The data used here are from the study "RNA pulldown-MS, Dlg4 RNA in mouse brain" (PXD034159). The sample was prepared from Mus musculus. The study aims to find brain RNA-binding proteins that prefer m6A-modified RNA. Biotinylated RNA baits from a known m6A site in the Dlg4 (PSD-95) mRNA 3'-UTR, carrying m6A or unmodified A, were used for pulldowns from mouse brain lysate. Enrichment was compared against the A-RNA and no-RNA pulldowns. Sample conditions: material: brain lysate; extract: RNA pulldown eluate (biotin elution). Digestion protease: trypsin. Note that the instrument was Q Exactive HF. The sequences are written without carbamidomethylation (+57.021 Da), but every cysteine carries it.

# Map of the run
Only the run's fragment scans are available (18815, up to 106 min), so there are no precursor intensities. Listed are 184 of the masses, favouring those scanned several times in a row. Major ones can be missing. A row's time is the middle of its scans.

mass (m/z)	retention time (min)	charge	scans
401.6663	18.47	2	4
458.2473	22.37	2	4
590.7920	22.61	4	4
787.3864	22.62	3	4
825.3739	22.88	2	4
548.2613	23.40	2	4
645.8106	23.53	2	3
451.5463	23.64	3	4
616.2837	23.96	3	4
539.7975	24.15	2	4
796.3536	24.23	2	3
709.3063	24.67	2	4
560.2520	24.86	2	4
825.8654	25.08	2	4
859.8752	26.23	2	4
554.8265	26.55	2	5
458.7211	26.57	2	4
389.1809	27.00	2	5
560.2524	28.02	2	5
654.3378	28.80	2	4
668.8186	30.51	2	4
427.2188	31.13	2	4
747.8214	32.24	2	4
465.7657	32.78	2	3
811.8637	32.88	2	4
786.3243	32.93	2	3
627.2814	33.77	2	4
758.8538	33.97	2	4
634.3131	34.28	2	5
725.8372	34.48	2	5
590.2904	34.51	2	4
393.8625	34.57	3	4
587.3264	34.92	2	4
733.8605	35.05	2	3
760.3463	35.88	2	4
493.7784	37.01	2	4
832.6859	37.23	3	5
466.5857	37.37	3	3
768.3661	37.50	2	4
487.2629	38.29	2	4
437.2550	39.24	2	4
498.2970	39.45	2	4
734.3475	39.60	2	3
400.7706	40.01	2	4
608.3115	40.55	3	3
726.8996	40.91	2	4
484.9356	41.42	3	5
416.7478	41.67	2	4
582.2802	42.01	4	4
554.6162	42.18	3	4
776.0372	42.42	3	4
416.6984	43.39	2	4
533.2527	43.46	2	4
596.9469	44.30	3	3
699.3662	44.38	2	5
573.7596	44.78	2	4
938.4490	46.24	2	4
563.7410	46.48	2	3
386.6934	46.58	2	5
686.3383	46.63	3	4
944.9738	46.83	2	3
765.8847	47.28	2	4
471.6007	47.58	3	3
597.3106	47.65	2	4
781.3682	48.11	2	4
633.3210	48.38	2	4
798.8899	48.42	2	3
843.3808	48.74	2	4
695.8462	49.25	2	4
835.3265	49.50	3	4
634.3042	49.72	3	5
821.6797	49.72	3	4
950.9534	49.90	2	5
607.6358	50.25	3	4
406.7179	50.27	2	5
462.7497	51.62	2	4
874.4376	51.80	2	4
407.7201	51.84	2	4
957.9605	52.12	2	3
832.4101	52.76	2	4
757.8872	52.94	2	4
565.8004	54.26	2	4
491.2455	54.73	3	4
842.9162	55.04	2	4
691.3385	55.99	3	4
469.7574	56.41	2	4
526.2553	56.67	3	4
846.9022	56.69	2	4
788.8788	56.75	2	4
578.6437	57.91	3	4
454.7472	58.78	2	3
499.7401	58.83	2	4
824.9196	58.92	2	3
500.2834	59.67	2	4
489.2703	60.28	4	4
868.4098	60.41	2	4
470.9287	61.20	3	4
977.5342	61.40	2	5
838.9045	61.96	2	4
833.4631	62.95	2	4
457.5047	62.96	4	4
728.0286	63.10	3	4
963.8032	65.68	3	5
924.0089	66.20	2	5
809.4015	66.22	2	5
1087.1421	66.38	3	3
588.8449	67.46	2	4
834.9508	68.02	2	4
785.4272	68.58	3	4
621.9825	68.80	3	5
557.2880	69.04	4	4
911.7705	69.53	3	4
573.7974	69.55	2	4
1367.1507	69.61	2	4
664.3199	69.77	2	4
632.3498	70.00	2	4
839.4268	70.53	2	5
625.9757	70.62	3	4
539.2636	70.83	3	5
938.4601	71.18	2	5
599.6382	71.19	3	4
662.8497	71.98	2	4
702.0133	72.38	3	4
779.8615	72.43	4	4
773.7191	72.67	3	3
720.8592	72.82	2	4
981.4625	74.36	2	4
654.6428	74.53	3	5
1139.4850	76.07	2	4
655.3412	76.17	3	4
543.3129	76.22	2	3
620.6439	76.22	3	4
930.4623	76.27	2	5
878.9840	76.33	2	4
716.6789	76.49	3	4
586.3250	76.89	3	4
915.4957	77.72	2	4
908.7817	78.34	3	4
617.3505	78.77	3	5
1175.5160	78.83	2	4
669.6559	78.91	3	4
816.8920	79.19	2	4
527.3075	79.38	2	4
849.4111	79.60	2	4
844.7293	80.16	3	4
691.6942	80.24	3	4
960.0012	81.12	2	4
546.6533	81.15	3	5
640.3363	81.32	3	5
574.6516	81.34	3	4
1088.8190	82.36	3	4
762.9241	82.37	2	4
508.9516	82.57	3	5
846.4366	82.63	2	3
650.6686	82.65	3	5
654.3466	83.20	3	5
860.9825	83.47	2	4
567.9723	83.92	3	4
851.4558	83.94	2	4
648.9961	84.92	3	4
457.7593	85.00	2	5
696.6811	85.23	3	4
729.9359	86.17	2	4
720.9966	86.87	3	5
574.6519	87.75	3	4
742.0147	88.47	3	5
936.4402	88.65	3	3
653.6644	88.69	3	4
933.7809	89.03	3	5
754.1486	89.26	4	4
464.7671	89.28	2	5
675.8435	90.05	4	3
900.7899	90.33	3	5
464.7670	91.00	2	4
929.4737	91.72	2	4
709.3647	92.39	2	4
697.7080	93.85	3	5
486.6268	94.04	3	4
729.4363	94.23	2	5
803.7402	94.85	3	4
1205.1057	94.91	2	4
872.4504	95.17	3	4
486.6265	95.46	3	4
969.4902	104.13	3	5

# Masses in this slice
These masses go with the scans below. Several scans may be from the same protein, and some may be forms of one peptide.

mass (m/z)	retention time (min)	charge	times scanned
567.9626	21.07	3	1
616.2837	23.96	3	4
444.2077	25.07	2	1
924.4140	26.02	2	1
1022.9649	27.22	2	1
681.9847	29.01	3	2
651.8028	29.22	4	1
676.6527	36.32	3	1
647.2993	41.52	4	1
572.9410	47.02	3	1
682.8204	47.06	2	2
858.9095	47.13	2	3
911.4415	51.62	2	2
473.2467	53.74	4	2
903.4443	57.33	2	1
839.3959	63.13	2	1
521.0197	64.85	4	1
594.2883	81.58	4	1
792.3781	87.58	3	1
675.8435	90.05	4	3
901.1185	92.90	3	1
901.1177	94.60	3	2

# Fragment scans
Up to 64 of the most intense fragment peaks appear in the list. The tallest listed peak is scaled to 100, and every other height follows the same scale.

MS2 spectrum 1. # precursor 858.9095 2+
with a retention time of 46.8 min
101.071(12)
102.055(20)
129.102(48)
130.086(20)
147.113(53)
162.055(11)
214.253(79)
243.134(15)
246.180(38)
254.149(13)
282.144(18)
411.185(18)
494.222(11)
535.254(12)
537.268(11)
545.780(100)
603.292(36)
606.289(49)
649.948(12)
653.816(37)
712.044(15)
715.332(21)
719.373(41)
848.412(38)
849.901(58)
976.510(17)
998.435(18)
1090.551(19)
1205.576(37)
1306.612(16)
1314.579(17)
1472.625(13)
Fragment matches:
147.113	y(1) +K
246.180	y(2) +V
535.254	y(4) +CE
606.289	y(5) +A
719.373	y(6) +L
848.412	y(7) +E
976.510	y(8) +K
1090.551	y(9) +N
545.780	y(9)++
1205.576	y(10) +D
603.292	y(10)++
653.816	y(11)++ +T
282.144	b(3) +[Gln->pyro-Glu]-QGL
411.185	b(4) +E
998.435	b(9)
129.102	y(1)-H2O
130.086	y(1)-NH3
537.268	y(9)-NH3++
494.222	b(5)-H2O
254.149	a(3)
849.901	prec-H2O++
243.134	LE internal
101.071	imm. Q
102.055	imm. E
Candidate peptides:
1. [Gln->pyro-Glu]-QGLETDNKELACEVK, 99%
Protein: Myosin-10 (Myh10, Q61879)

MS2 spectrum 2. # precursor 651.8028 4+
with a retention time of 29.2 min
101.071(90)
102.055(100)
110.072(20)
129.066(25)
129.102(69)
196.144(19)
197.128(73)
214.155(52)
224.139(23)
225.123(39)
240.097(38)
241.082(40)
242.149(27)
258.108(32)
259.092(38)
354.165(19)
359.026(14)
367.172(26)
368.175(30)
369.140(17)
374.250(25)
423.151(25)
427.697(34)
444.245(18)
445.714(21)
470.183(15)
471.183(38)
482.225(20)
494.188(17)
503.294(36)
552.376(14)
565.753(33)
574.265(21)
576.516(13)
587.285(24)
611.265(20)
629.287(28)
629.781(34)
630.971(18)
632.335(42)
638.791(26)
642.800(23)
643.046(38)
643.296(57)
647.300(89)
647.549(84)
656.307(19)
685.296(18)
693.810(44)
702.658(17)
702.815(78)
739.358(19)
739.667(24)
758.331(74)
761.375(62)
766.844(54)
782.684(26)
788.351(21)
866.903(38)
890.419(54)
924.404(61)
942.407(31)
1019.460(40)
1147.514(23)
Fragment matches:
374.250	y(3) +ARK
503.294	y(4) +E
632.335	y(5) +E
761.375	y(6) +E
890.419	y(7) +E
445.714	y(7)++
1019.460	y(8) +E
1147.514	y(9) +Q
574.265	y(9)++
702.815	y(11)++ +EQ
766.844	y(12)++ +Q
866.903	y(14)++ +SL
924.404	y(15)++ +N[Deamidated]
788.351	y(19)+++
242.149	b(2) +QL
129.102	y(1)-H2O
565.753	y(9)-NH3++
629.781	y(10)-NH3++
693.810	y(11)-H2O++
758.331	y(12)-NH3++
224.139	b(2)-H2O
225.123	b(2)-NH3
354.165	b(3)-NH3
482.225	b(4)-H2O
611.265	b(5)-H2O
739.358	b(6)-H2O
427.697	b(7)-H2O++
942.407	b(8)-NH3
656.307	b(11)-H2O++
101.071	a(1)
214.155	a(2)
647.300	prec-H2O++++
647.549	prec-NH3++++
240.097	QE-H2O internal
241.082	EE-H2O internal
258.108	QE internal
259.092	EE internal
444.245	KN[Deamidated]SL internal
102.055	imm. E
Candidate peptides:
1. QLEEEKN[Deamidated]SLQEQQEEEEEARK, 98%
Protein: Myosin-10 (Myh10, Q61879)

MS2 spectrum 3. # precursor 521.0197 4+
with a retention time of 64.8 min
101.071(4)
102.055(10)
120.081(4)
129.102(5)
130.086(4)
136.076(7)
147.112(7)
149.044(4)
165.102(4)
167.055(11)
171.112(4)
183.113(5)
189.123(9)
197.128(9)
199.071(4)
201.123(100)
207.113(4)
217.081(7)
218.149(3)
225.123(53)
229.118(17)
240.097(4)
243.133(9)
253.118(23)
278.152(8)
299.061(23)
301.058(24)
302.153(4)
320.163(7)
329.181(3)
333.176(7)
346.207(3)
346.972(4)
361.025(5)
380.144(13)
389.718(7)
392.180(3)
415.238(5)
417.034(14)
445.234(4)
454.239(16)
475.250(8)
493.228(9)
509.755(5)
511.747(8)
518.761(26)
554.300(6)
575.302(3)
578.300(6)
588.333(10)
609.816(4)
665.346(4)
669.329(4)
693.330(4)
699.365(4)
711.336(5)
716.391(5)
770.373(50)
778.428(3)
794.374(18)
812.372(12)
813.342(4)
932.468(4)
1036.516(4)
Fragment matches:
147.112	y(1) +K
218.149	y(2) +A
346.207	y(3) +Q
475.250	y(4) +E
588.333	y(5) +L
716.391	y(6) +Q
932.468	y(8) +SE
665.346	b(6)
333.176	b(6)++
778.428	b(7) +L
389.718	b(7)++
454.239	b(8)++ +E
1036.516	b(9) +E
518.761	b(9)++
575.302	b(10)++ +L
129.102	y(1)-H2O
130.086	y(1)-NH3
201.123	y(2)-NH3
329.181	y(3)-NH3
699.365	y(6)-NH3
445.234	b(8)-H2O++
509.755	b(9)-H2O++
609.816	b(11)-H2O++
101.071	a(1)
102.055	imm. E
Candidate peptides:
1. QRHATALEELSEQLEQAK, 99%
Protein: Myosin-10 (Myh10, Q61879)

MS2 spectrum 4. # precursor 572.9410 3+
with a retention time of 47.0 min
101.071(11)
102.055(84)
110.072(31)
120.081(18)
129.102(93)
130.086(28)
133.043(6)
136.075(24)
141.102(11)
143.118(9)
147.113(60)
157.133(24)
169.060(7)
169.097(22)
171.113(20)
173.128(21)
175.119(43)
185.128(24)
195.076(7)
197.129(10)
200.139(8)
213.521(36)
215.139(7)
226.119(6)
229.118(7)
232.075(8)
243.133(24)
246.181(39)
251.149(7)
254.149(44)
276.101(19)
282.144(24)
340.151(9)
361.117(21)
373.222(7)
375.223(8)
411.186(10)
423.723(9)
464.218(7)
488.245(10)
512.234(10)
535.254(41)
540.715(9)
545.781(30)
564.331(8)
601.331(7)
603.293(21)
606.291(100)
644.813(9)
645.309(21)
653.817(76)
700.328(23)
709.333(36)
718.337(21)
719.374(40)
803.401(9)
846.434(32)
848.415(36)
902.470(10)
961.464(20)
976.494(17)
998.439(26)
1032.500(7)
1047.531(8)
The same neutral mass as scan 1, at another charge and at about the same time. Recurring here: scan 1's y(2), y(4), y(5), y(6), y(7), y(9)++, y(10)++ and y(11)++.
Fragment matches:
147.113	y(1) +K
246.181	y(2) +V
375.223	y(3) +E
535.254	y(4) +C
606.291	y(5) +A
719.374	y(6) +L
848.415	y(7) +E
545.781	y(9)++ +NK
603.293	y(10)++ +D
653.817	y(11)++ +T
718.337	y(12)++ +E
169.060	b(2) +[Gln->pyro-Glu]-QG
282.144	b(3) +L
411.186	b(4) +E
512.234	b(5) +T
998.439	b(9)
129.102	y(1)-H2O
130.086	y(1)-NH3
644.813	y(11)-H2O++
645.309	y(11)-NH3++
709.333	y(12)-H2O++
254.149	a(3)
143.118	GL-CO internal
157.133	LA-CO internal
171.113	GL internal
185.128	LA internal
215.139	LE-CO internal
229.118	EV internal
232.075	AC internal
243.133	LE internal
361.117	ACE internal
101.071	imm. Q
102.055	imm. E
133.043	imm. C(cam)
Candidate peptides:
1. [Gln->pyro-Glu]-QGLETDNKELACEVK, 99%
Protein: Myosin-10 (Myh10, Q61879)

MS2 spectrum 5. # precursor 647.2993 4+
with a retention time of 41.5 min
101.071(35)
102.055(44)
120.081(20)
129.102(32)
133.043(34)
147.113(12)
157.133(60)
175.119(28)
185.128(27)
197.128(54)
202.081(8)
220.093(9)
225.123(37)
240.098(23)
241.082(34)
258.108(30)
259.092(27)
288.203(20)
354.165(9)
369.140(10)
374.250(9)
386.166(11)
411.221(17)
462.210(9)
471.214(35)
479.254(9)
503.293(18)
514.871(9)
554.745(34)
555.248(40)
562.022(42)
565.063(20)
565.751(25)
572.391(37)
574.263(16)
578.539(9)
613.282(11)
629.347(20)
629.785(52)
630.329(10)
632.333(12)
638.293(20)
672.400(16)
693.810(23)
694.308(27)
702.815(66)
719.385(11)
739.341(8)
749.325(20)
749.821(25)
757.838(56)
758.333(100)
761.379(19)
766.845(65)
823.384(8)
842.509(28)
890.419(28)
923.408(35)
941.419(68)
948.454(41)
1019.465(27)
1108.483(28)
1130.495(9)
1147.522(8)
Relative to scan 2, the neutral mass is about 18.01 Da lighter. Shared peaks include that scan's y(5), y(6), y(7), y(8), y(9), y(9)++, y(11)++ and y(12)++.
Fragment matches:
147.113	y(1) +K
374.250	y(3) +AR
503.293	y(4) +E
632.333	y(5) +E
761.379	y(6) +E
890.419	y(7) +E
1019.465	y(8) +E
1147.522	y(9) +Q
574.263	y(9)++
638.293	y(10)++ +Q
702.815	y(11)++ +E
766.845	y(12)++ +Q
823.384	y(13)++ +L
225.123	b(2) +[Gln->pyro-Glu]-QL
354.165	b(3) +E
941.419	b(8)
471.214	b(8)++
129.102	y(1)-H2O
1130.495	y(9)-NH3
565.751	y(9)-NH3++
629.785	y(10)-NH3++
693.810	y(11)-H2O++
694.308	y(11)-NH3++
757.838	y(12)-H2O++
758.333	y(12)-NH3++
923.408	b(8)-H2O
462.210	b(8)-H2O++
197.128	a(2)
202.081	NS internal
240.098	QE-H2O internal
241.082	EE-H2O internal
258.108	QE internal
259.092	EE internal
386.166	QEQ internal
101.071	imm. Q
102.055	imm. E
Candidate peptides:
1. [Gln->pyro-Glu]-QLEEEKNSLQEQQEEEEEARK, 99%
Protein: Myosin-10 (Myh10, Q61879)

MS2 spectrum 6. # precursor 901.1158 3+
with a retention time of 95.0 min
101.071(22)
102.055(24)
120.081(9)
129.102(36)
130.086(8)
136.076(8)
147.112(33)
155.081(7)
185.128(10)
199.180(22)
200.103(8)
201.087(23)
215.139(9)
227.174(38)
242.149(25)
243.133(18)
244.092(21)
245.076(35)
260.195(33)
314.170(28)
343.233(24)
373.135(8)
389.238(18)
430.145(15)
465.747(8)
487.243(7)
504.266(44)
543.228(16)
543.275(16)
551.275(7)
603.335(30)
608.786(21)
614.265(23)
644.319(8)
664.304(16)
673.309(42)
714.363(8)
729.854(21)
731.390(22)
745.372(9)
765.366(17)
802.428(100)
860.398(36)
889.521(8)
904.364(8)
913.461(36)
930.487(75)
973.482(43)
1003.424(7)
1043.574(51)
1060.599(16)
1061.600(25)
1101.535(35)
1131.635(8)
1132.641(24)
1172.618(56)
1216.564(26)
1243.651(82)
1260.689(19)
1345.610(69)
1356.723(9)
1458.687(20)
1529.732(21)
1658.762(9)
Fragment matches:
147.112	y(1) +K
260.195	y(2) +L
389.238	y(3) +E
504.266	y(4) +D
603.335	y(5) +V
731.390	y(6) +Q
802.428	y(7) +A
930.487	y(8) +Q
465.747	y(8)++
1043.574	y(9) +L
1172.618	y(10) +E
1243.651	y(11) +A
1356.723	y(12) +I
543.275	b(5)
644.319	b(6) +T
745.372	b(7) +T
860.398	b(8) +D
973.482	b(9) +L
487.243	b(9)++
1101.535	b(10) +Q
551.275	b(10)++
1216.564	b(11) +D
608.786	b(11)++
1345.610	b(12) +Q[Deamidated]
673.309	b(12)++
1458.687	b(13) +I
729.854	b(13)++
1529.732	b(14) +A
765.366	b(14)++
1658.762	b(15) +E
129.102	y(1)-H2O
130.086	y(1)-NH3
714.363	y(6)-NH3
913.461	y(8)-NH3
664.304	b(12)-H2O++
185.128	IA internal
200.103	QA internal
201.087	AE internal
215.139	Q[Deamidated]I-CO internal
242.149	LQ internal
243.133	Q[Deamidated]I internal
244.092	QD internal
245.076	DQ[Deamidated] internal
314.170	Q[Deamidated]IA internal
373.135	QDQ[Deamidated] internal
101.071	imm. Q
102.055	imm. E
Candidate peptides:
1. KLDGETTDLQDQ[Deamidated]IAELQAQVDELK, 99%
Protein: Myosin-10 (Myh10, Q61879)

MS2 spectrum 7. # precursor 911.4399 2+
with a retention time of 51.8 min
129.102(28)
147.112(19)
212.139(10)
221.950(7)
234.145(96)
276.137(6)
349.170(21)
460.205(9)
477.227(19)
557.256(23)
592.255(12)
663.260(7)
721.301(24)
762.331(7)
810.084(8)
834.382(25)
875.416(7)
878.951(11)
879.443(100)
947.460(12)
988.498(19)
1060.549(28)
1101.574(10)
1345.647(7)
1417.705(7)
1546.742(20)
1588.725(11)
Fragment matches:
147.112	y(1) +K
234.145	y(2) +S
349.170	y(3) +N[Deamidated]
477.227	y(4) +Q
592.255	y(5) +D
721.301	y(6) +E
834.382	y(7) +L
947.460	y(8) +L
1060.549	y(9) +L
1417.705	y(12) +EEV
1546.742	y(13) +E
276.137	b(2) +KM[Oxidation]
663.260	b(5) +EEE
762.331	b(6) +V
875.416	b(7) +L
988.498	b(8) +L
1101.574	b(9) +L
1345.647	b(11) +ED
1588.725	b(13) +QN[Deamidated]
129.102	y(1)-H2O
460.205	y(4)-NH3
212.139	b(2)-CH4SO
879.443	prec-CH4SO++
Candidate peptides:
1. KM[Oxidation]EEEVLLLEDQN[Deamidated]SK, 99%
Protein: Myosin-10 (Myh10, Q61879)

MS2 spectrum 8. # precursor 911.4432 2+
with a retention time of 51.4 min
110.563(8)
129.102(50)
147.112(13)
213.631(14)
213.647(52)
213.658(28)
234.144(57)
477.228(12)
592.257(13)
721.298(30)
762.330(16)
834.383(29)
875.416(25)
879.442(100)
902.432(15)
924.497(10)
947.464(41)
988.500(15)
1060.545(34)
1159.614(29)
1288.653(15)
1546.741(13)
Same precursor as scan 7 and at about the same time. Recurring here: that scan's y(2), y(4), y(5), y(6), y(7), y(8), y(9) and y(13).
Fragment matches:
147.112	y(1) +K
234.144	y(2) +S
477.228	y(4) +QN[Deamidated]
592.257	y(5) +D
721.298	y(6) +E
834.383	y(7) +L
947.464	y(8) +L
1060.545	y(9) +L
1159.614	y(10) +V
1288.653	y(11) +E
1546.741	y(13) +EE
762.330	b(6)
875.416	b(7) +L
988.500	b(8) +L
129.102	y(1)-H2O
924.497	b(8)-CH4SO
879.442	prec-CH4SO++
902.432	prec-H2O++
Candidate peptides:
1. KM[Oxidation]EEEVLLLEDQN[Deamidated]SK, 95%
Protein: Myosin-10 (Myh10, Q61879)

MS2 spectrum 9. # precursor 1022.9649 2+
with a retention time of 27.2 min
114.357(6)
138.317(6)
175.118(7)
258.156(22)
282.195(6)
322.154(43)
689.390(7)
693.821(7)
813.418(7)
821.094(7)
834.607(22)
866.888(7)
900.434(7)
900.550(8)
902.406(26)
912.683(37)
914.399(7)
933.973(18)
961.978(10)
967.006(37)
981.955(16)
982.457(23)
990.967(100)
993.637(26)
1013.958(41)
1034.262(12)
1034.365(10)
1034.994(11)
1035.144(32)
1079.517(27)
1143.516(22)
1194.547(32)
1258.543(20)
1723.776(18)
Fragment matches:
175.118	y(1) +R
322.154	y(2) +M[Oxidation]
1143.516	y(9)
1258.543	y(10) +N[Deamidated]
693.821	y(11)++ +K
902.406	b(8)
1723.776	b(15)
258.156	y(2)-CH4SO
813.418	y(7)-CH4SO
1079.517	y(9)-CH4SO
1194.547	y(10)-CH4SO
990.967	prec-CH4SO++
1013.958	prec-H2O++
Candidate peptides:
1. ALEDETKN[Deamidated]HEAQIQDM[Oxidation]R, 85%
Protein: Myosin-10 (Myh10, Q61879)

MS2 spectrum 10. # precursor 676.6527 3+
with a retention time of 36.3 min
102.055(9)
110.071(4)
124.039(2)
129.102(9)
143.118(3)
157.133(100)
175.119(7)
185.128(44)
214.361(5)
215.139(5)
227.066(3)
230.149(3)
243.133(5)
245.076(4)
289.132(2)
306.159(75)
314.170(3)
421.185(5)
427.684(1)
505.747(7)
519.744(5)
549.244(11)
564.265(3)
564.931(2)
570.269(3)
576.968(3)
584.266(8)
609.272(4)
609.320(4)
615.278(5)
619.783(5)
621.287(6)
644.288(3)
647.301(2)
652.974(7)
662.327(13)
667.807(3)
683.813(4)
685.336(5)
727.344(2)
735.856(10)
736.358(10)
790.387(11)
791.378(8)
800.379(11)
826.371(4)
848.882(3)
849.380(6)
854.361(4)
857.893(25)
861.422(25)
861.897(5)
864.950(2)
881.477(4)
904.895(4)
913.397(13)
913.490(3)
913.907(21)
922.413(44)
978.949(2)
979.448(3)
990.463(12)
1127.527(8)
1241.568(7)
Relative to scan 9, the neutral mass is about 16.98 Da lighter. Shared peaks include that scan's y(1). Moved by the same mass, divided by the ion's charge: scan 9's y(10) to 1241.568, y(11)++ to 685.336.
Fragment matches:
175.119	y(1) +R
306.159	y(2) +M
421.185	y(3) +D
549.244	y(4) +Q
662.327	y(5) +I
790.387	y(6) +Q
861.422	y(7) +A
990.463	y(8) +E
1127.527	y(9) +H
564.265	y(9)++
1241.568	y(10) +N
621.287	y(10)++
685.336	y(11)++ +K
735.856	y(12)++ +T
800.379	y(13)++ +E
857.893	y(14)++ +D
922.413	y(15)++ +E
615.278	y(15)+++
978.949	y(16)++ +L
652.974	y(16)+++
185.128	b(2) +AL
314.170	b(3) +E
519.744	b(9)++
584.266	b(10)++ +E
619.783	b(11)++ +A
683.813	b(12)++ +Q
861.897	b(15)++ +IQD
289.132	y(2)-NH3
727.344	y(12)-NH3++
791.378	y(13)-H2O++
848.882	y(14)-H2O++
849.380	y(14)-NH3++
913.907	y(15)-NH3++
157.133	a(2)
215.139	LE-CO internal
227.066	ED-H2O internal
230.149	TK internal
243.133	LE internal
245.076	ED internal
102.055	imm. E
110.071	imm. H
736.358	y(12)++ M+1
979.448	y(16)++ M+1
Candidate peptides:
1. ALEDETKNHEAQIQDMR, 99%
Protein: Myosin-10 (Myh10, Q61879)

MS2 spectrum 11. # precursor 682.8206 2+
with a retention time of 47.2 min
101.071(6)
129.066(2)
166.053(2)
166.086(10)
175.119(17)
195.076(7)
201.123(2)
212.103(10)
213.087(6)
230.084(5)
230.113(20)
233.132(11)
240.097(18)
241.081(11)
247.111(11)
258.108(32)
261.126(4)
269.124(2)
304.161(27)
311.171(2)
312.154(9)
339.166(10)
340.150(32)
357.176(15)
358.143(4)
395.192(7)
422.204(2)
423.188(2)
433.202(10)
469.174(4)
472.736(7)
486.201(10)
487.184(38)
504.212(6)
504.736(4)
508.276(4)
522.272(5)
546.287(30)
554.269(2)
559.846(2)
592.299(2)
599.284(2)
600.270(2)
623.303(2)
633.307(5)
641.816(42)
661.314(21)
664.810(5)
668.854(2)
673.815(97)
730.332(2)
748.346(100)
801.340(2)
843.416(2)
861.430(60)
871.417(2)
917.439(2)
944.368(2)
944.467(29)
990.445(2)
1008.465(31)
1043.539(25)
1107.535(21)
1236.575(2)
Fragment matches:
175.119	y(1) +R
304.161	y(2) +E
433.202	y(3) +E
546.287	y(4) +L
661.314	y(5) +D
748.346	y(6) +S
861.430	y(7) +I
1008.465	y(8) +M[Oxidation]
504.736	y(8)++
1107.535	y(9) +V
554.269	y(9)++
1236.575	y(10) +E
258.108	b(2) +QE
357.176	b(3) +V
504.212	b(4) +M[Oxidation]
730.332	y(6)-H2O
843.416	y(7)-H2O
944.467	y(8)-CH4SO
990.445	y(8)-H2O
472.736	y(8)-CH4SO++
1043.539	y(9)-CH4SO
522.272	y(9)-CH4SO++
240.097	b(2)-H2O
241.081	b(2)-NH3
339.166	b(3)-H2O
340.150	b(3)-NH3
486.201	b(4)-H2O
487.184	b(4)-NH3
599.284	b(5)-H2O
600.270	b(5)-NH3
801.340	b(7)-H2O
101.071	a(1)
230.113	a(2)
673.815	prec-H2O++
201.123	IS internal
233.132	M[Oxidation]I-CO internal
247.111	VM[Oxidation] internal
261.126	M[Oxidation]I internal
Candidate peptides:
1. QEVM[Oxidation]ISDLEER, 99%
Protein: Myosin-10 (Myh10, Q61879)

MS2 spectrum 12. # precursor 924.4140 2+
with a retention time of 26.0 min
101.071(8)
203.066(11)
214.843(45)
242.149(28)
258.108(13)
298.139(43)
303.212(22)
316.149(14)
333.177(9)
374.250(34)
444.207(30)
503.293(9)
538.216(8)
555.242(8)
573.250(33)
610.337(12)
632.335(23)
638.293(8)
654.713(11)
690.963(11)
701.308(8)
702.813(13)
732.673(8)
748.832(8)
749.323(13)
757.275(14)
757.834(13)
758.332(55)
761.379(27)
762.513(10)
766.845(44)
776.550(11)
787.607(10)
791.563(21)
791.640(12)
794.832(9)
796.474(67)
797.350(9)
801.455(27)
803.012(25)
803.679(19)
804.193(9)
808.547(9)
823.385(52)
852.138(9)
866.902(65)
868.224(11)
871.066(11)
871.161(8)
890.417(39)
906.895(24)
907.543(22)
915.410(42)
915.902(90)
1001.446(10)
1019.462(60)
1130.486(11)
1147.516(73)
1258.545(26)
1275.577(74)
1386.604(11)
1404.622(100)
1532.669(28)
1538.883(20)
Relative to scan 2, this peptide measures about 756.37 Da lighter. The peaks in common include that scan's y(5), y(6), y(7), y(8), y(9), y(11)++, y(12)++ and y(14)++.
Fragment matches:
303.212	y(2) +RK
374.250	y(3) +A
503.293	y(4) +E
632.335	y(5) +E
761.379	y(6) +E
890.417	y(7) +E
1019.462	y(8) +E
1147.516	y(9) +Q
1275.577	y(10) +Q
638.293	y(10)++
1404.622	y(11) +E
702.813	y(11)++
1532.669	y(12) +Q
766.845	y(12)++
823.385	y(13)++ +L
866.902	y(14)++ +S
203.066	b(2) +N[Deamidated]S
316.149	b(3) +L
444.207	b(4) +Q
573.250	b(5) +E
701.308	b(6) +Q
1001.446	y(8)-H2O
1130.486	y(9)-NH3
1258.545	y(10)-NH3
1386.604	y(11)-H2O
757.834	y(12)-H2O++
758.332	y(12)-NH3++
298.139	b(3)-H2O
555.242	b(5)-H2O
915.410	prec-H2O++
915.902	prec-NH3++
242.149	LQ internal
258.108	QE internal
101.071	imm. Q
Candidate peptides:
1. N[Deamidated]SLQEQQEEEEEARK, 99%
Protein: Myosin-10 (Myh10, Q61879)

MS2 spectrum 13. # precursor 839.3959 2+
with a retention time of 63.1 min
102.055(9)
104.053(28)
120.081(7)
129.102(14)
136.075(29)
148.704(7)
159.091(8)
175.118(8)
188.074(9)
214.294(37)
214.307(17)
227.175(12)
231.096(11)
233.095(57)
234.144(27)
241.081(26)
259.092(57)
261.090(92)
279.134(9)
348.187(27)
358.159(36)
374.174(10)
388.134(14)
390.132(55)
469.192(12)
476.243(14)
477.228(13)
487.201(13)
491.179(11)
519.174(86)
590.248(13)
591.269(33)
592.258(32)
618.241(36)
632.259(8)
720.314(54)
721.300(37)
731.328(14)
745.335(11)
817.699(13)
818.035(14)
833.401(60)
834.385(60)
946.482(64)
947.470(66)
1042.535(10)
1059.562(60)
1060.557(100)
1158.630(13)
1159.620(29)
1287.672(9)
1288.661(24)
Relative to scan 7, the neutral mass is about 144.09 Da lighter. Shared peaks include scan 7's y(2), y(4), y(5), y(6), y(7), y(8) and y(9). Moved by the same mass: that scan's b(5) to 519.174 (b(4) here), b(6) to 618.241 (b(5) here), b(7) to 731.328 (b(6) here).
Fragment matches:
234.144	y(2) +SK
348.187	y(3) +N
477.228	y(4) +Q[Deamidated]
592.258	y(5) +D
721.300	y(6) +E
834.385	y(7) +L
947.470	y(8) +L
1060.557	y(9) +L
1159.620	y(10) +V
1288.661	y(11) +E
261.090	b(2) +ME
390.132	b(3) +E
519.174	b(4) +E
618.241	b(5) +V
731.328	b(6) +L
129.102	y(1)-H2O
1042.535	y(9)-H2O
233.095	a(2)
491.179	a(4)
590.248	a(5)
227.175	LL internal
231.096	EE-CO internal
241.081	EE-H2O internal
259.092	EE internal
358.159	EEV internal
388.134	EEE internal
487.201	EEEV internal
102.055	imm. E
104.053	imm. M
Candidate peptides:
1. MEEEVLLLEDQ[Deamidated]NSK, 80%
2. MEEEVLLLEDQN[Deamidated]SK, 15%
Protein: Myosin-10 (Myh10, Q61879)

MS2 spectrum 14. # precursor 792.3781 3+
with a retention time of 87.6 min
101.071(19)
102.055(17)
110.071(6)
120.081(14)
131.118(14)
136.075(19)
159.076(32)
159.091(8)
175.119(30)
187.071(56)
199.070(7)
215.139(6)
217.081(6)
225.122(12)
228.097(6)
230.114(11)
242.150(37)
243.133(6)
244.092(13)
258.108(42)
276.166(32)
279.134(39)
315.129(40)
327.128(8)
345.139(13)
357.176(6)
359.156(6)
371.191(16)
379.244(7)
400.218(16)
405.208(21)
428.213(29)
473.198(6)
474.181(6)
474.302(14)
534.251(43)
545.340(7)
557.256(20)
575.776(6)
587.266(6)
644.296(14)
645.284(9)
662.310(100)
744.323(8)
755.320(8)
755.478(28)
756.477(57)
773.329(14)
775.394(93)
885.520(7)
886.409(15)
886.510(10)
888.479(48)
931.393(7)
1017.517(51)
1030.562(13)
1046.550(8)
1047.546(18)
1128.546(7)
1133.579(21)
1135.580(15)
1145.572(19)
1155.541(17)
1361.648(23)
Fragment matches:
175.119	y(1) +R
276.166	y(2) +T
405.208	y(3) +E
534.251	y(4) +E
662.310	y(5) +Q
775.394	y(6) +L
888.479	y(7) +L
1017.517	y(8) +E
1145.572	y(9) +Q
1361.648	y(11) +DT
187.071	b(2) +DA
258.108	b(3) +A
315.129	b(4) +G
428.213	b(5) +L
557.256	b(6) +E
773.329	b(8) +SQ[Deamidated]
886.409	b(9) +L
645.284	y(5)-NH3
1128.546	y(9)-NH3
755.320	b(8)-H2O
159.076	a(2)
230.114	a(3)
400.218	a(5)
199.070	ES-H2O internal
215.139	LE-CO internal
217.081	ES internal
225.122	LE-H2O internal
242.150	LQ internal
243.133	LE internal
244.092	QD internal
327.128	QDT-H2O internal
345.139	QDT internal
357.176	LQD internal
359.156	TQE internal
371.191	Q[Deamidated]LQ internal
473.198	QDTQ internal
474.181	DTQE internal
101.071	imm. Q
102.055	imm. E
Candidate peptides:
1. DAAGLESQ[Deamidated]LQDTQELLQEETR, 95%
Protein: Myosin-10 (Myh10, Q61879)

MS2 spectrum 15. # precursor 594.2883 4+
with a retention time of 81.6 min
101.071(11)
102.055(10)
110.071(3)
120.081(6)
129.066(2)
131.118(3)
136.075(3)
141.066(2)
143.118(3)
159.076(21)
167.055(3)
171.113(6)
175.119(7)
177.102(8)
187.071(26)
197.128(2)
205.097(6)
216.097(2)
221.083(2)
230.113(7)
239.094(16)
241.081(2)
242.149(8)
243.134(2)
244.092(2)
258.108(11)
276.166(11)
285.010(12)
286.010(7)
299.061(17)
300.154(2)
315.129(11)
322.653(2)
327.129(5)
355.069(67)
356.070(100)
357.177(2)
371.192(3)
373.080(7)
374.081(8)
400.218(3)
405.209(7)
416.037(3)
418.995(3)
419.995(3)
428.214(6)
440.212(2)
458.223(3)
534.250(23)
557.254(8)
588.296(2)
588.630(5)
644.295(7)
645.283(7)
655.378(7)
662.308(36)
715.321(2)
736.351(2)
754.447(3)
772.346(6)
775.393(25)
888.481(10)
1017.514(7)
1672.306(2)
Relative to scan 14, this peptide measures about 0.99 Da lighter. The peaks in common include scan 14's y(1), y(2), y(3), y(4), y(5), y(6), y(7) and y(8). Moved by the same mass: scan 14's b(8) to 772.346.
Fragment matches:
175.119	y(1) +R
276.166	y(2) +T
405.209	y(3) +E
534.250	y(4) +E
662.308	y(5) +Q
775.393	y(6) +L
888.481	y(7) +L
1017.514	y(8) +E
187.071	b(2) +DA
258.108	b(3) +A
315.129	b(4) +G
428.214	b(5) +L
557.254	b(6) +E
772.346	b(8) +SQ
645.283	y(5)-NH3
322.653	y(5)-H2O++
736.351	y(12)-H2O++
159.076	a(2)
230.113	a(3)
400.218	a(5)
242.149	AGL internal
300.154	GLE internal
357.177	LQD internal
371.192	QEL internal
458.223	LESQ internal
101.071	imm. Q
102.055	imm. E
Candidate peptides:
1. DAAGLESQLQDTQELLQEETR, 99%
Protein: Myosin-10 (Myh10, Q61879)

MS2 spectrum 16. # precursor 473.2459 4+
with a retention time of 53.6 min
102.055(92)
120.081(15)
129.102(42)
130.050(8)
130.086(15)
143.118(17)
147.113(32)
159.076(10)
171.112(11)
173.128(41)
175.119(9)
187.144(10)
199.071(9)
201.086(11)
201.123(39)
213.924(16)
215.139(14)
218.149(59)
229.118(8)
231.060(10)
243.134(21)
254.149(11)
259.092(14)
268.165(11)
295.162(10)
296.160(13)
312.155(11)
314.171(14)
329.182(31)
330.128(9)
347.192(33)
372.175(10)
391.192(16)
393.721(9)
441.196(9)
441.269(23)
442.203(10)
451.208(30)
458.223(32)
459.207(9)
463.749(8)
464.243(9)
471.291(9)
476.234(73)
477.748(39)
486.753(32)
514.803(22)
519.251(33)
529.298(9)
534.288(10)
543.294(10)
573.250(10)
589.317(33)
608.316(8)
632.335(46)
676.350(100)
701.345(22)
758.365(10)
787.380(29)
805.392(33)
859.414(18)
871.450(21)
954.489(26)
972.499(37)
Fragment matches:
147.113	y(1) +K
218.149	y(2) +A
347.192	y(3) +E
476.234	y(4) +E
589.317	y(5) +L
295.162	y(5)++
676.350	y(6) +S
805.392	y(7) +E
129.102	b(2)++ +KK
471.291	b(4) +VD
701.345	b(6) +DD
871.450	b(8) +LG
972.499	b(9) +T
486.753	b(9)++
543.294	b(10)++ +I
130.086	y(1)-NH3
201.123	y(2)-NH3
329.182	y(3)-H2O
458.223	y(4)-H2O
459.207	y(4)-NH3
787.380	y(7)-H2O
954.489	b(9)-H2O
477.748	b(9)-H2O++
534.288	b(10)-H2O++
143.118	LG-CO internal
159.076	GT internal
171.112	LG internal
187.144	TI-CO internal
201.086	EA internal
215.139	TI internal
229.118	DL internal
231.060	DD internal
243.134	IE internal
259.092	EE internal
330.128	VDD internal
372.175	LEE internal
102.055	imm. E
Candidate peptides:
1. KKVDDDLGTIESLEEAK, 99%
Protein: Myosin-10 (Myh10, Q61879)

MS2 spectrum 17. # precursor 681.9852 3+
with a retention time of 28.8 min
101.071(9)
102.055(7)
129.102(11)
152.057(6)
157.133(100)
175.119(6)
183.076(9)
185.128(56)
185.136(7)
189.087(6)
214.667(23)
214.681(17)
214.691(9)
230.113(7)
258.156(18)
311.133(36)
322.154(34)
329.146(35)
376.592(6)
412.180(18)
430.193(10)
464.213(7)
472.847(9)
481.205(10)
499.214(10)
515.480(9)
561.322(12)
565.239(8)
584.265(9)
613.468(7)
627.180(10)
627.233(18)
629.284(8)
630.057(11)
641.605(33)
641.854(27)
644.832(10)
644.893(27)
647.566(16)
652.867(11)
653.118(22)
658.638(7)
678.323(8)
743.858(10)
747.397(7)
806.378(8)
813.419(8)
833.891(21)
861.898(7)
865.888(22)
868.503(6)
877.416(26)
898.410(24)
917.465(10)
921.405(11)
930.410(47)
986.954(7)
Against scan 10, the neutral mass is about 16.00 Da heavier. Recurring here: that scan's b(2), b(10)++, b(15)++ and y(1). Moved by the same mass: that scan's y(2) to 322.154, y(4) to 565.239, y(5) to 678.323, y(6) to 806.378, y(7) to 877.416.
Fragment matches:
175.119	y(1) +R
322.154	y(2) +M[Oxidation]
565.239	y(4) +QD
678.323	y(5) +I
806.378	y(6) +Q
877.416	y(7) +A
629.284	y(10)++ +NHE
743.858	y(12)++ +TK
865.888	y(14)++ +DE
930.410	y(15)++ +E
986.954	y(16)++ +L
185.128	b(2) +AL
584.265	b(10)++
861.898	b(15)++
258.156	y(2)-CH4SO
813.419	y(7)-CH4SO
833.891	y(14)-CH4SO++
898.410	y(15)-CH4SO++
921.405	y(15)-H2O++
157.133	a(2)
311.133	EAQ-H2O internal
329.146	EAQ internal
101.071	imm. Q
102.055	imm. E
Candidate peptides:
1. ALEDETKNHEAQIQDM[Oxidation]R, 99%
Protein: Myosin-10 (Myh10, Q61879)

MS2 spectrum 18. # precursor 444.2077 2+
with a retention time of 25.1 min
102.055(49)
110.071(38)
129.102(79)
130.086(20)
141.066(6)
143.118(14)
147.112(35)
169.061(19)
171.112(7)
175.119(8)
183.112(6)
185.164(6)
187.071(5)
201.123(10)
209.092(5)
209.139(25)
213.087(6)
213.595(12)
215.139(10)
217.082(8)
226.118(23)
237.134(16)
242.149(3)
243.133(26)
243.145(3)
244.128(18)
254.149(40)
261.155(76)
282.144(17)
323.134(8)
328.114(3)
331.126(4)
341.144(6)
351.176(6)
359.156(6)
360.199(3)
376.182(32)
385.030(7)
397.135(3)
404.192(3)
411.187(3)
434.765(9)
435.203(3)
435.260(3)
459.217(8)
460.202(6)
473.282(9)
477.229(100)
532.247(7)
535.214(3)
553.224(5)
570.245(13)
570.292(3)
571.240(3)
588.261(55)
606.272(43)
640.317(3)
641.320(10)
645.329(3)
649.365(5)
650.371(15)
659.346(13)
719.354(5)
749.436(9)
Compared with scan 4, the neutral mass is about 829.40 Da lighter. Recurring here: that scan's b(2), b(3), b(4) and y(1).
Fragment matches:
147.112	y(1) +K
261.155	y(2) +N
376.182	y(3) +D
477.229	y(4) +T
606.272	y(5) +E
719.354	y(6) +L
169.061	b(2) +[Gln->pyro-Glu]-QG
282.144	b(3) +L
411.187	b(4) +E
129.102	y(1)-H2O
130.086	y(1)-NH3
243.145	y(2)-H2O
244.128	y(2)-NH3
359.156	y(3)-NH3
459.217	y(4)-H2O
460.202	y(4)-NH3
588.261	y(5)-H2O
351.176	y(6)-H2O++
141.066	a(2)
254.149	a(3)
435.203	prec-H2O++
143.118	GL-CO internal
171.112	GL internal
215.139	LE-CO internal
217.082	TD internal
243.133	LE internal
331.126	TDN internal
102.055	imm. E
Candidate peptides:
1. [Gln->pyro-Glu]-QGLETDNK, 99%
Protein: Myosin-10 (Myh10, Q61879)

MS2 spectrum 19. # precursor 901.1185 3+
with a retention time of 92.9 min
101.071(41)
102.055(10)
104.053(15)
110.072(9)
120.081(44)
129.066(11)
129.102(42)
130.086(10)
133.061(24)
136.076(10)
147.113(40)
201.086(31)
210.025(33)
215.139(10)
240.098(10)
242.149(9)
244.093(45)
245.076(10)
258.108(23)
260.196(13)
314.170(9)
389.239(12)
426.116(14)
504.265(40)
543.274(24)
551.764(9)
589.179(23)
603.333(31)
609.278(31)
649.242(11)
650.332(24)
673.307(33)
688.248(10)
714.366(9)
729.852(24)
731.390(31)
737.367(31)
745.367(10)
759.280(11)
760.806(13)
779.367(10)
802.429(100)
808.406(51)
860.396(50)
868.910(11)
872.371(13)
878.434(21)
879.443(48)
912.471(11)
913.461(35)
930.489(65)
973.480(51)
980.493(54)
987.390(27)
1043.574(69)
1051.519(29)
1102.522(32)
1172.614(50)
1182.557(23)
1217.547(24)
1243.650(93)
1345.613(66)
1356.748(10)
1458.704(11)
Same precursor as scan 6, but 2 min earlier. A modification may sit on another residue here, which would move the fragments between the two sites. Shared peaks include that scan's y(5), y(6), y(7), y(8), y(9), y(10), y(11) and y(12).
Fragment matches:
147.113	y(1) +K
260.196	y(2) +L
389.239	y(3) +E
504.265	y(4) +D
603.333	y(5) +V
731.390	y(6) +Q
802.429	y(7) +A
930.489	y(8) +Q
1043.574	y(9) +L
1172.614	y(10) +E
1243.650	y(11) +A
1356.748	y(12) +I
543.274	b(5)
745.367	b(7) +TT
860.396	b(8) +D
973.480	b(9) +L
1102.522	b(10) +Q[Deamidated]
551.764	b(10)++
1217.547	b(11) +D
609.278	b(11)++
1345.613	b(12) +Q
673.307	b(12)++
1458.704	b(13) +I
729.852	b(13)++
129.102	y(1)-H2O
130.086	y(1)-NH3
714.366	y(6)-NH3
912.471	y(8)-H2O
913.461	y(8)-NH3
201.086	AE internal
242.149	QI internal
244.093	DQ internal
245.076	Q[Deamidated]D internal
314.170	IAE internal
101.071	imm. Q
102.055	imm. E
Candidate peptides:
1. KLDGETTDLQ[Deamidated]DQIAELQAQVDELK, 99%
Protein: Myosin-10 (Myh10, Q61879)

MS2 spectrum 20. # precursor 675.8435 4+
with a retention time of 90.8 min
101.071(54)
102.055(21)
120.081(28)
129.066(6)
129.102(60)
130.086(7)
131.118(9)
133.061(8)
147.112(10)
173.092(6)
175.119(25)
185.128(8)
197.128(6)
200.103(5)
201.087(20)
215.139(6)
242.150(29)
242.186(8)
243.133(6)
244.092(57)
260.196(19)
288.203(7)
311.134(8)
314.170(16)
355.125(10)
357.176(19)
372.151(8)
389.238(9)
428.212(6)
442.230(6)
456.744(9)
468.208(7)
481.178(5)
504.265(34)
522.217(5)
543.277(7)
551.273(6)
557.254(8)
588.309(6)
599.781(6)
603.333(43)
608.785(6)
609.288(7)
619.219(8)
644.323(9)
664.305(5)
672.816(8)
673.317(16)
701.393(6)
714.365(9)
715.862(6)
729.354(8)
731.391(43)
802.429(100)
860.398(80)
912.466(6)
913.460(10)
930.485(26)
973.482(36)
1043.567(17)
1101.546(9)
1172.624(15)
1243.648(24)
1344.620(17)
Compared with scan 6, the neutral mass is about 0.98 Da lighter. Recurring here: that scan's y(3), y(4), y(5), y(6), y(7), y(8), y(9) and y(11). Moved by the same mass, divided by the ion's charge: that scan's b(12) to 1344.620, b(12)++ to 672.816, b(13)++ to 729.354.
Fragment matches:
147.112	y(1) +K
260.196	y(2) +L
389.238	y(3) +E
504.265	y(4) +D
603.333	y(5) +V
731.391	y(6) +Q
802.429	y(7) +A
930.485	y(8) +Q
1043.567	y(9) +L
1243.648	y(11) +AE
242.186	b(2) +KL
543.277	b(5) +DGE
644.323	b(6) +T
860.398	b(8) +TD
973.482	b(9) +L
1101.546	b(10) +Q
551.273	b(10)++
608.785	b(11)++ +D
1344.620	b(12) +Q
672.816	b(12)++
729.354	b(13)++ +I
129.102	y(1)-H2O
130.086	y(1)-NH3
714.365	y(6)-NH3
913.460	y(8)-NH3
456.744	y(8)-H2O++
599.781	b(11)-H2O++
664.305	b(12)-NH3++
173.092	AE-CO internal
185.128	IA internal
200.103	QA internal
201.087	AE internal
215.139	EL-CO internal
242.150	LQ internal
243.133	EL internal
244.092	QD internal
314.170	IAE internal
357.176	DLQ internal
372.151	QDQ internal
428.212	DQIA internal
442.230	QIAE internal
101.071	imm. Q
102.055	imm. E
609.288	b(11)++ M+1
Candidate peptides:
1. KLDGETTDLQDQIAELQAQVDELK, 99%
Protein: Myosin-10 (Myh10, Q61879)

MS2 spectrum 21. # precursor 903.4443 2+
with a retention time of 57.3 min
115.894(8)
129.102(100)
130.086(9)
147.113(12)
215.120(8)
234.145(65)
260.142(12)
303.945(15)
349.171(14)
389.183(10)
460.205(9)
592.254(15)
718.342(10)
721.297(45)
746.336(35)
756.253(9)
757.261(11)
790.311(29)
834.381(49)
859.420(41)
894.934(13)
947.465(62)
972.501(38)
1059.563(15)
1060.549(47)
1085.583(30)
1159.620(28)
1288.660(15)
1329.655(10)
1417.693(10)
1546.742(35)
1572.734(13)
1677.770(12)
Against scan 7, this peptide measures about 15.99 Da lighter. The peaks in common include that scan's y(3), y(5), y(6), y(7), y(8), y(9), y(12) and y(13). Moved by the same mass: that scan's b(2) to 260.142, b(6) to 746.336, b(7) to 859.420, b(8) to 972.501, b(9) to 1085.583.
Fragment matches:
147.113	y(1) +K
234.145	y(2) +S
349.171	y(3) +N[Deamidated]
592.254	y(5) +DQ
721.297	y(6) +E
834.381	y(7) +L
947.465	y(8) +L
1060.549	y(9) +L
1159.620	y(10) +V
1288.660	y(11) +E
1417.693	y(12) +E
1546.742	y(13) +E
1677.770	y(14) +M
260.142	b(2) +KM
389.183	b(3) +E
746.336	b(6) +EEV
859.420	b(7) +L
972.501	b(8) +L
1085.583	b(9) +L
1329.655	b(11) +ED
1572.734	b(13) +QN[Deamidated]
129.102	y(1)-H2O
130.086	y(1)-NH3
460.205	y(4)-NH3
718.342	a(6)
894.934	prec-NH3++
Candidate peptides:
1. KMEEEVLLLEDQN[Deamidated]SK, 99%
Protein: Myosin-10 (Myh10, Q61879)

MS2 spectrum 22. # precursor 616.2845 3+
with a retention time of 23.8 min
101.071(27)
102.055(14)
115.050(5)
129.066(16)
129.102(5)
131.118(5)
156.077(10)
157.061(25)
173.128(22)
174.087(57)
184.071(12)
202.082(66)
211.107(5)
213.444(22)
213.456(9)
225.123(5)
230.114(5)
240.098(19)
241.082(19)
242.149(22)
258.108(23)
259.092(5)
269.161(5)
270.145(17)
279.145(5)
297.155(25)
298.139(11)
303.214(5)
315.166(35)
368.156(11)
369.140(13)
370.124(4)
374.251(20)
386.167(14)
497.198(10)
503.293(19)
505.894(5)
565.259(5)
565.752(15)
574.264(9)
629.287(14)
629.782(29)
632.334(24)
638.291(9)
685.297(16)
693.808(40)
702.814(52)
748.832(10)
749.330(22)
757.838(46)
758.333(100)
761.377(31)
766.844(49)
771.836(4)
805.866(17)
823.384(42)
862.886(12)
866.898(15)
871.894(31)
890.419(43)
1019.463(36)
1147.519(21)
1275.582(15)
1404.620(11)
Against scan 12, this peptide measures about 0.98 Da lighter. Recurring here: that scan's y(9), y(10), y(10)++, y(11), y(11)++, y(12)++, y(13)++ and y(14)++. Moved by the same mass: that scan's b(2) to 202.082, b(3) to 315.166.
Fragment matches:
303.214	y(2) +RK
374.251	y(3) +A
503.293	y(4) +E
632.334	y(5) +E
761.377	y(6) +E
890.419	y(7) +E
1019.463	y(8) +E
1147.519	y(9) +Q
574.264	y(9)++
1275.582	y(10) +Q
638.291	y(10)++
1404.620	y(11) +E
702.814	y(11)++
766.844	y(12)++ +Q
823.384	y(13)++ +L
866.898	y(14)++ +S
202.082	b(2) +NS
315.166	b(3) +L
129.102	y(1)-H2O
565.259	y(9)-H2O++
565.752	y(9)-NH3++
629.287	y(10)-H2O++
629.782	y(10)-NH3++
693.808	y(11)-H2O++
757.838	y(12)-H2O++
758.333	y(12)-NH3++
184.071	b(2)-H2O
297.155	b(3)-H2O
298.139	b(3)-NH3
174.087	a(2)
230.114	QE-CO internal
240.098	QE-H2O internal
241.082	EE-H2O internal
242.149	LQ internal
258.108	QE internal
259.092	EE internal
368.156	QEQ-H2O internal
386.167	QEQ internal
101.071	imm. Q
102.055	imm. E
Candidate peptides:
1. NSLQEQQEEEEEARK, 99%
Protein: Myosin-10 (Myh10, Q61879)

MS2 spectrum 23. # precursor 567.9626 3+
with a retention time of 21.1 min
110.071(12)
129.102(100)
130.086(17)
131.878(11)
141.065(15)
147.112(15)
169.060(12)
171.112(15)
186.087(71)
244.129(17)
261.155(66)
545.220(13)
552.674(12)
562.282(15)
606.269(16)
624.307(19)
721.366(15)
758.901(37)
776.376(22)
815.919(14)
Compared with scan 18, the neutral mass is about 814.47 Da heavier. Shared peaks include scan 18's y(1), y(2) and y(5).
Fragment matches:
147.112	y(1) +K
261.155	y(2) +N
606.269	y(5) +ETD
776.376	y(7) +GL
758.901	y(13)++
815.919	y(14)++ +N
186.087	b(2) +AN
721.366	b(13)++
129.102	y(1)-H2O
130.086	y(1)-NH3
244.129	y(2)-NH3
169.060	b(2)-NH3
562.282	prec-NH3+++
171.112	GL internal
Candidate peptides:
1. ANLEKNKQGLETDNK, 90%
Protein: Myosin-10 (Myh10, Q61879)

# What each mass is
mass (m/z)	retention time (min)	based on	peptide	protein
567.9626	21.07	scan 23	ANLEKNKQGLETDNK	Myh10
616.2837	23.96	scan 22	NSLQEQQEEEEEARK	Myh10
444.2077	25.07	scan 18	[Gln->pyro-Glu]-QGLETDNK	Myh10
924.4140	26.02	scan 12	N[Deamidated]SLQEQQEEEEEARK	Myh10
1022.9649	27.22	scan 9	ALEDETKN[Deamidated]HEAQIQDM[Oxidation]R	Myh10
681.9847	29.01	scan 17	ALEDETKNHEAQIQDM[Oxidation]R	Myh10
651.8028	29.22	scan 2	QLEEEKN[Deamidated]SLQEQQEEEEEARK	Myh10
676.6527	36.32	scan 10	ALEDETKNHEAQIQDMR	Myh10
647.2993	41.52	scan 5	[Gln->pyro-Glu]-QLEEEKNSLQEQQEEEEEARK	Myh10
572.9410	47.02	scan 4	[Gln->pyro-Glu]-QGLETDNKELACEVK	Myh10
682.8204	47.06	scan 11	QEVM[Oxidation]ISDLEER	Myh10
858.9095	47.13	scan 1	[Gln->pyro-Glu]-QGLETDNKELACEVK	Myh10
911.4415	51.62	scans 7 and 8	KM[Oxidation]EEEVLLLEDQN[Deamidated]SK	Myh10
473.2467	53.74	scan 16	KKVDDDLGTIESLEEAK	Myh10
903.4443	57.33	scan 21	KMEEEVLLLEDQN[Deamidated]SK	Myh10
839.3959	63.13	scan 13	MEEEVLLLEDQ[Deamidated]NSK (site uncertain)	Myh10
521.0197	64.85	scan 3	QRHATALEELSEQLEQAK	Myh10
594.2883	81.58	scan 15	DAAGLESQLQDTQELLQEETR	Myh10
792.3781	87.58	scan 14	DAAGLESQ[Deamidated]LQDTQELLQEETR	Myh10
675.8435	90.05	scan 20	KLDGETTDLQDQIAELQAQVDELK	Myh10
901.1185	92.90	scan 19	KLDGETTDLQ[Deamidated]DQIAELQAQVDELK	Myh10
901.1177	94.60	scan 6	KLDGETTDLQDQ[Deamidated]IAELQAQVDELK	Myh10

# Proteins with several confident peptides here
- Scans 1, 2, 3, 4, 5, 6, 7, 8, 9, 10, 11, 12, 13, 14, 15, 16, 17, 18, 19, 20, 21, 22 and 23: 13 peptides of Myosin-10 (Myh10, Q61879). These scans cover residues 982-996, 1032-1042, 1059-1082, 1182-1216, 1220-1241, 1309-1329, 1340-1360 and 1378-1394 of its 1976 residues.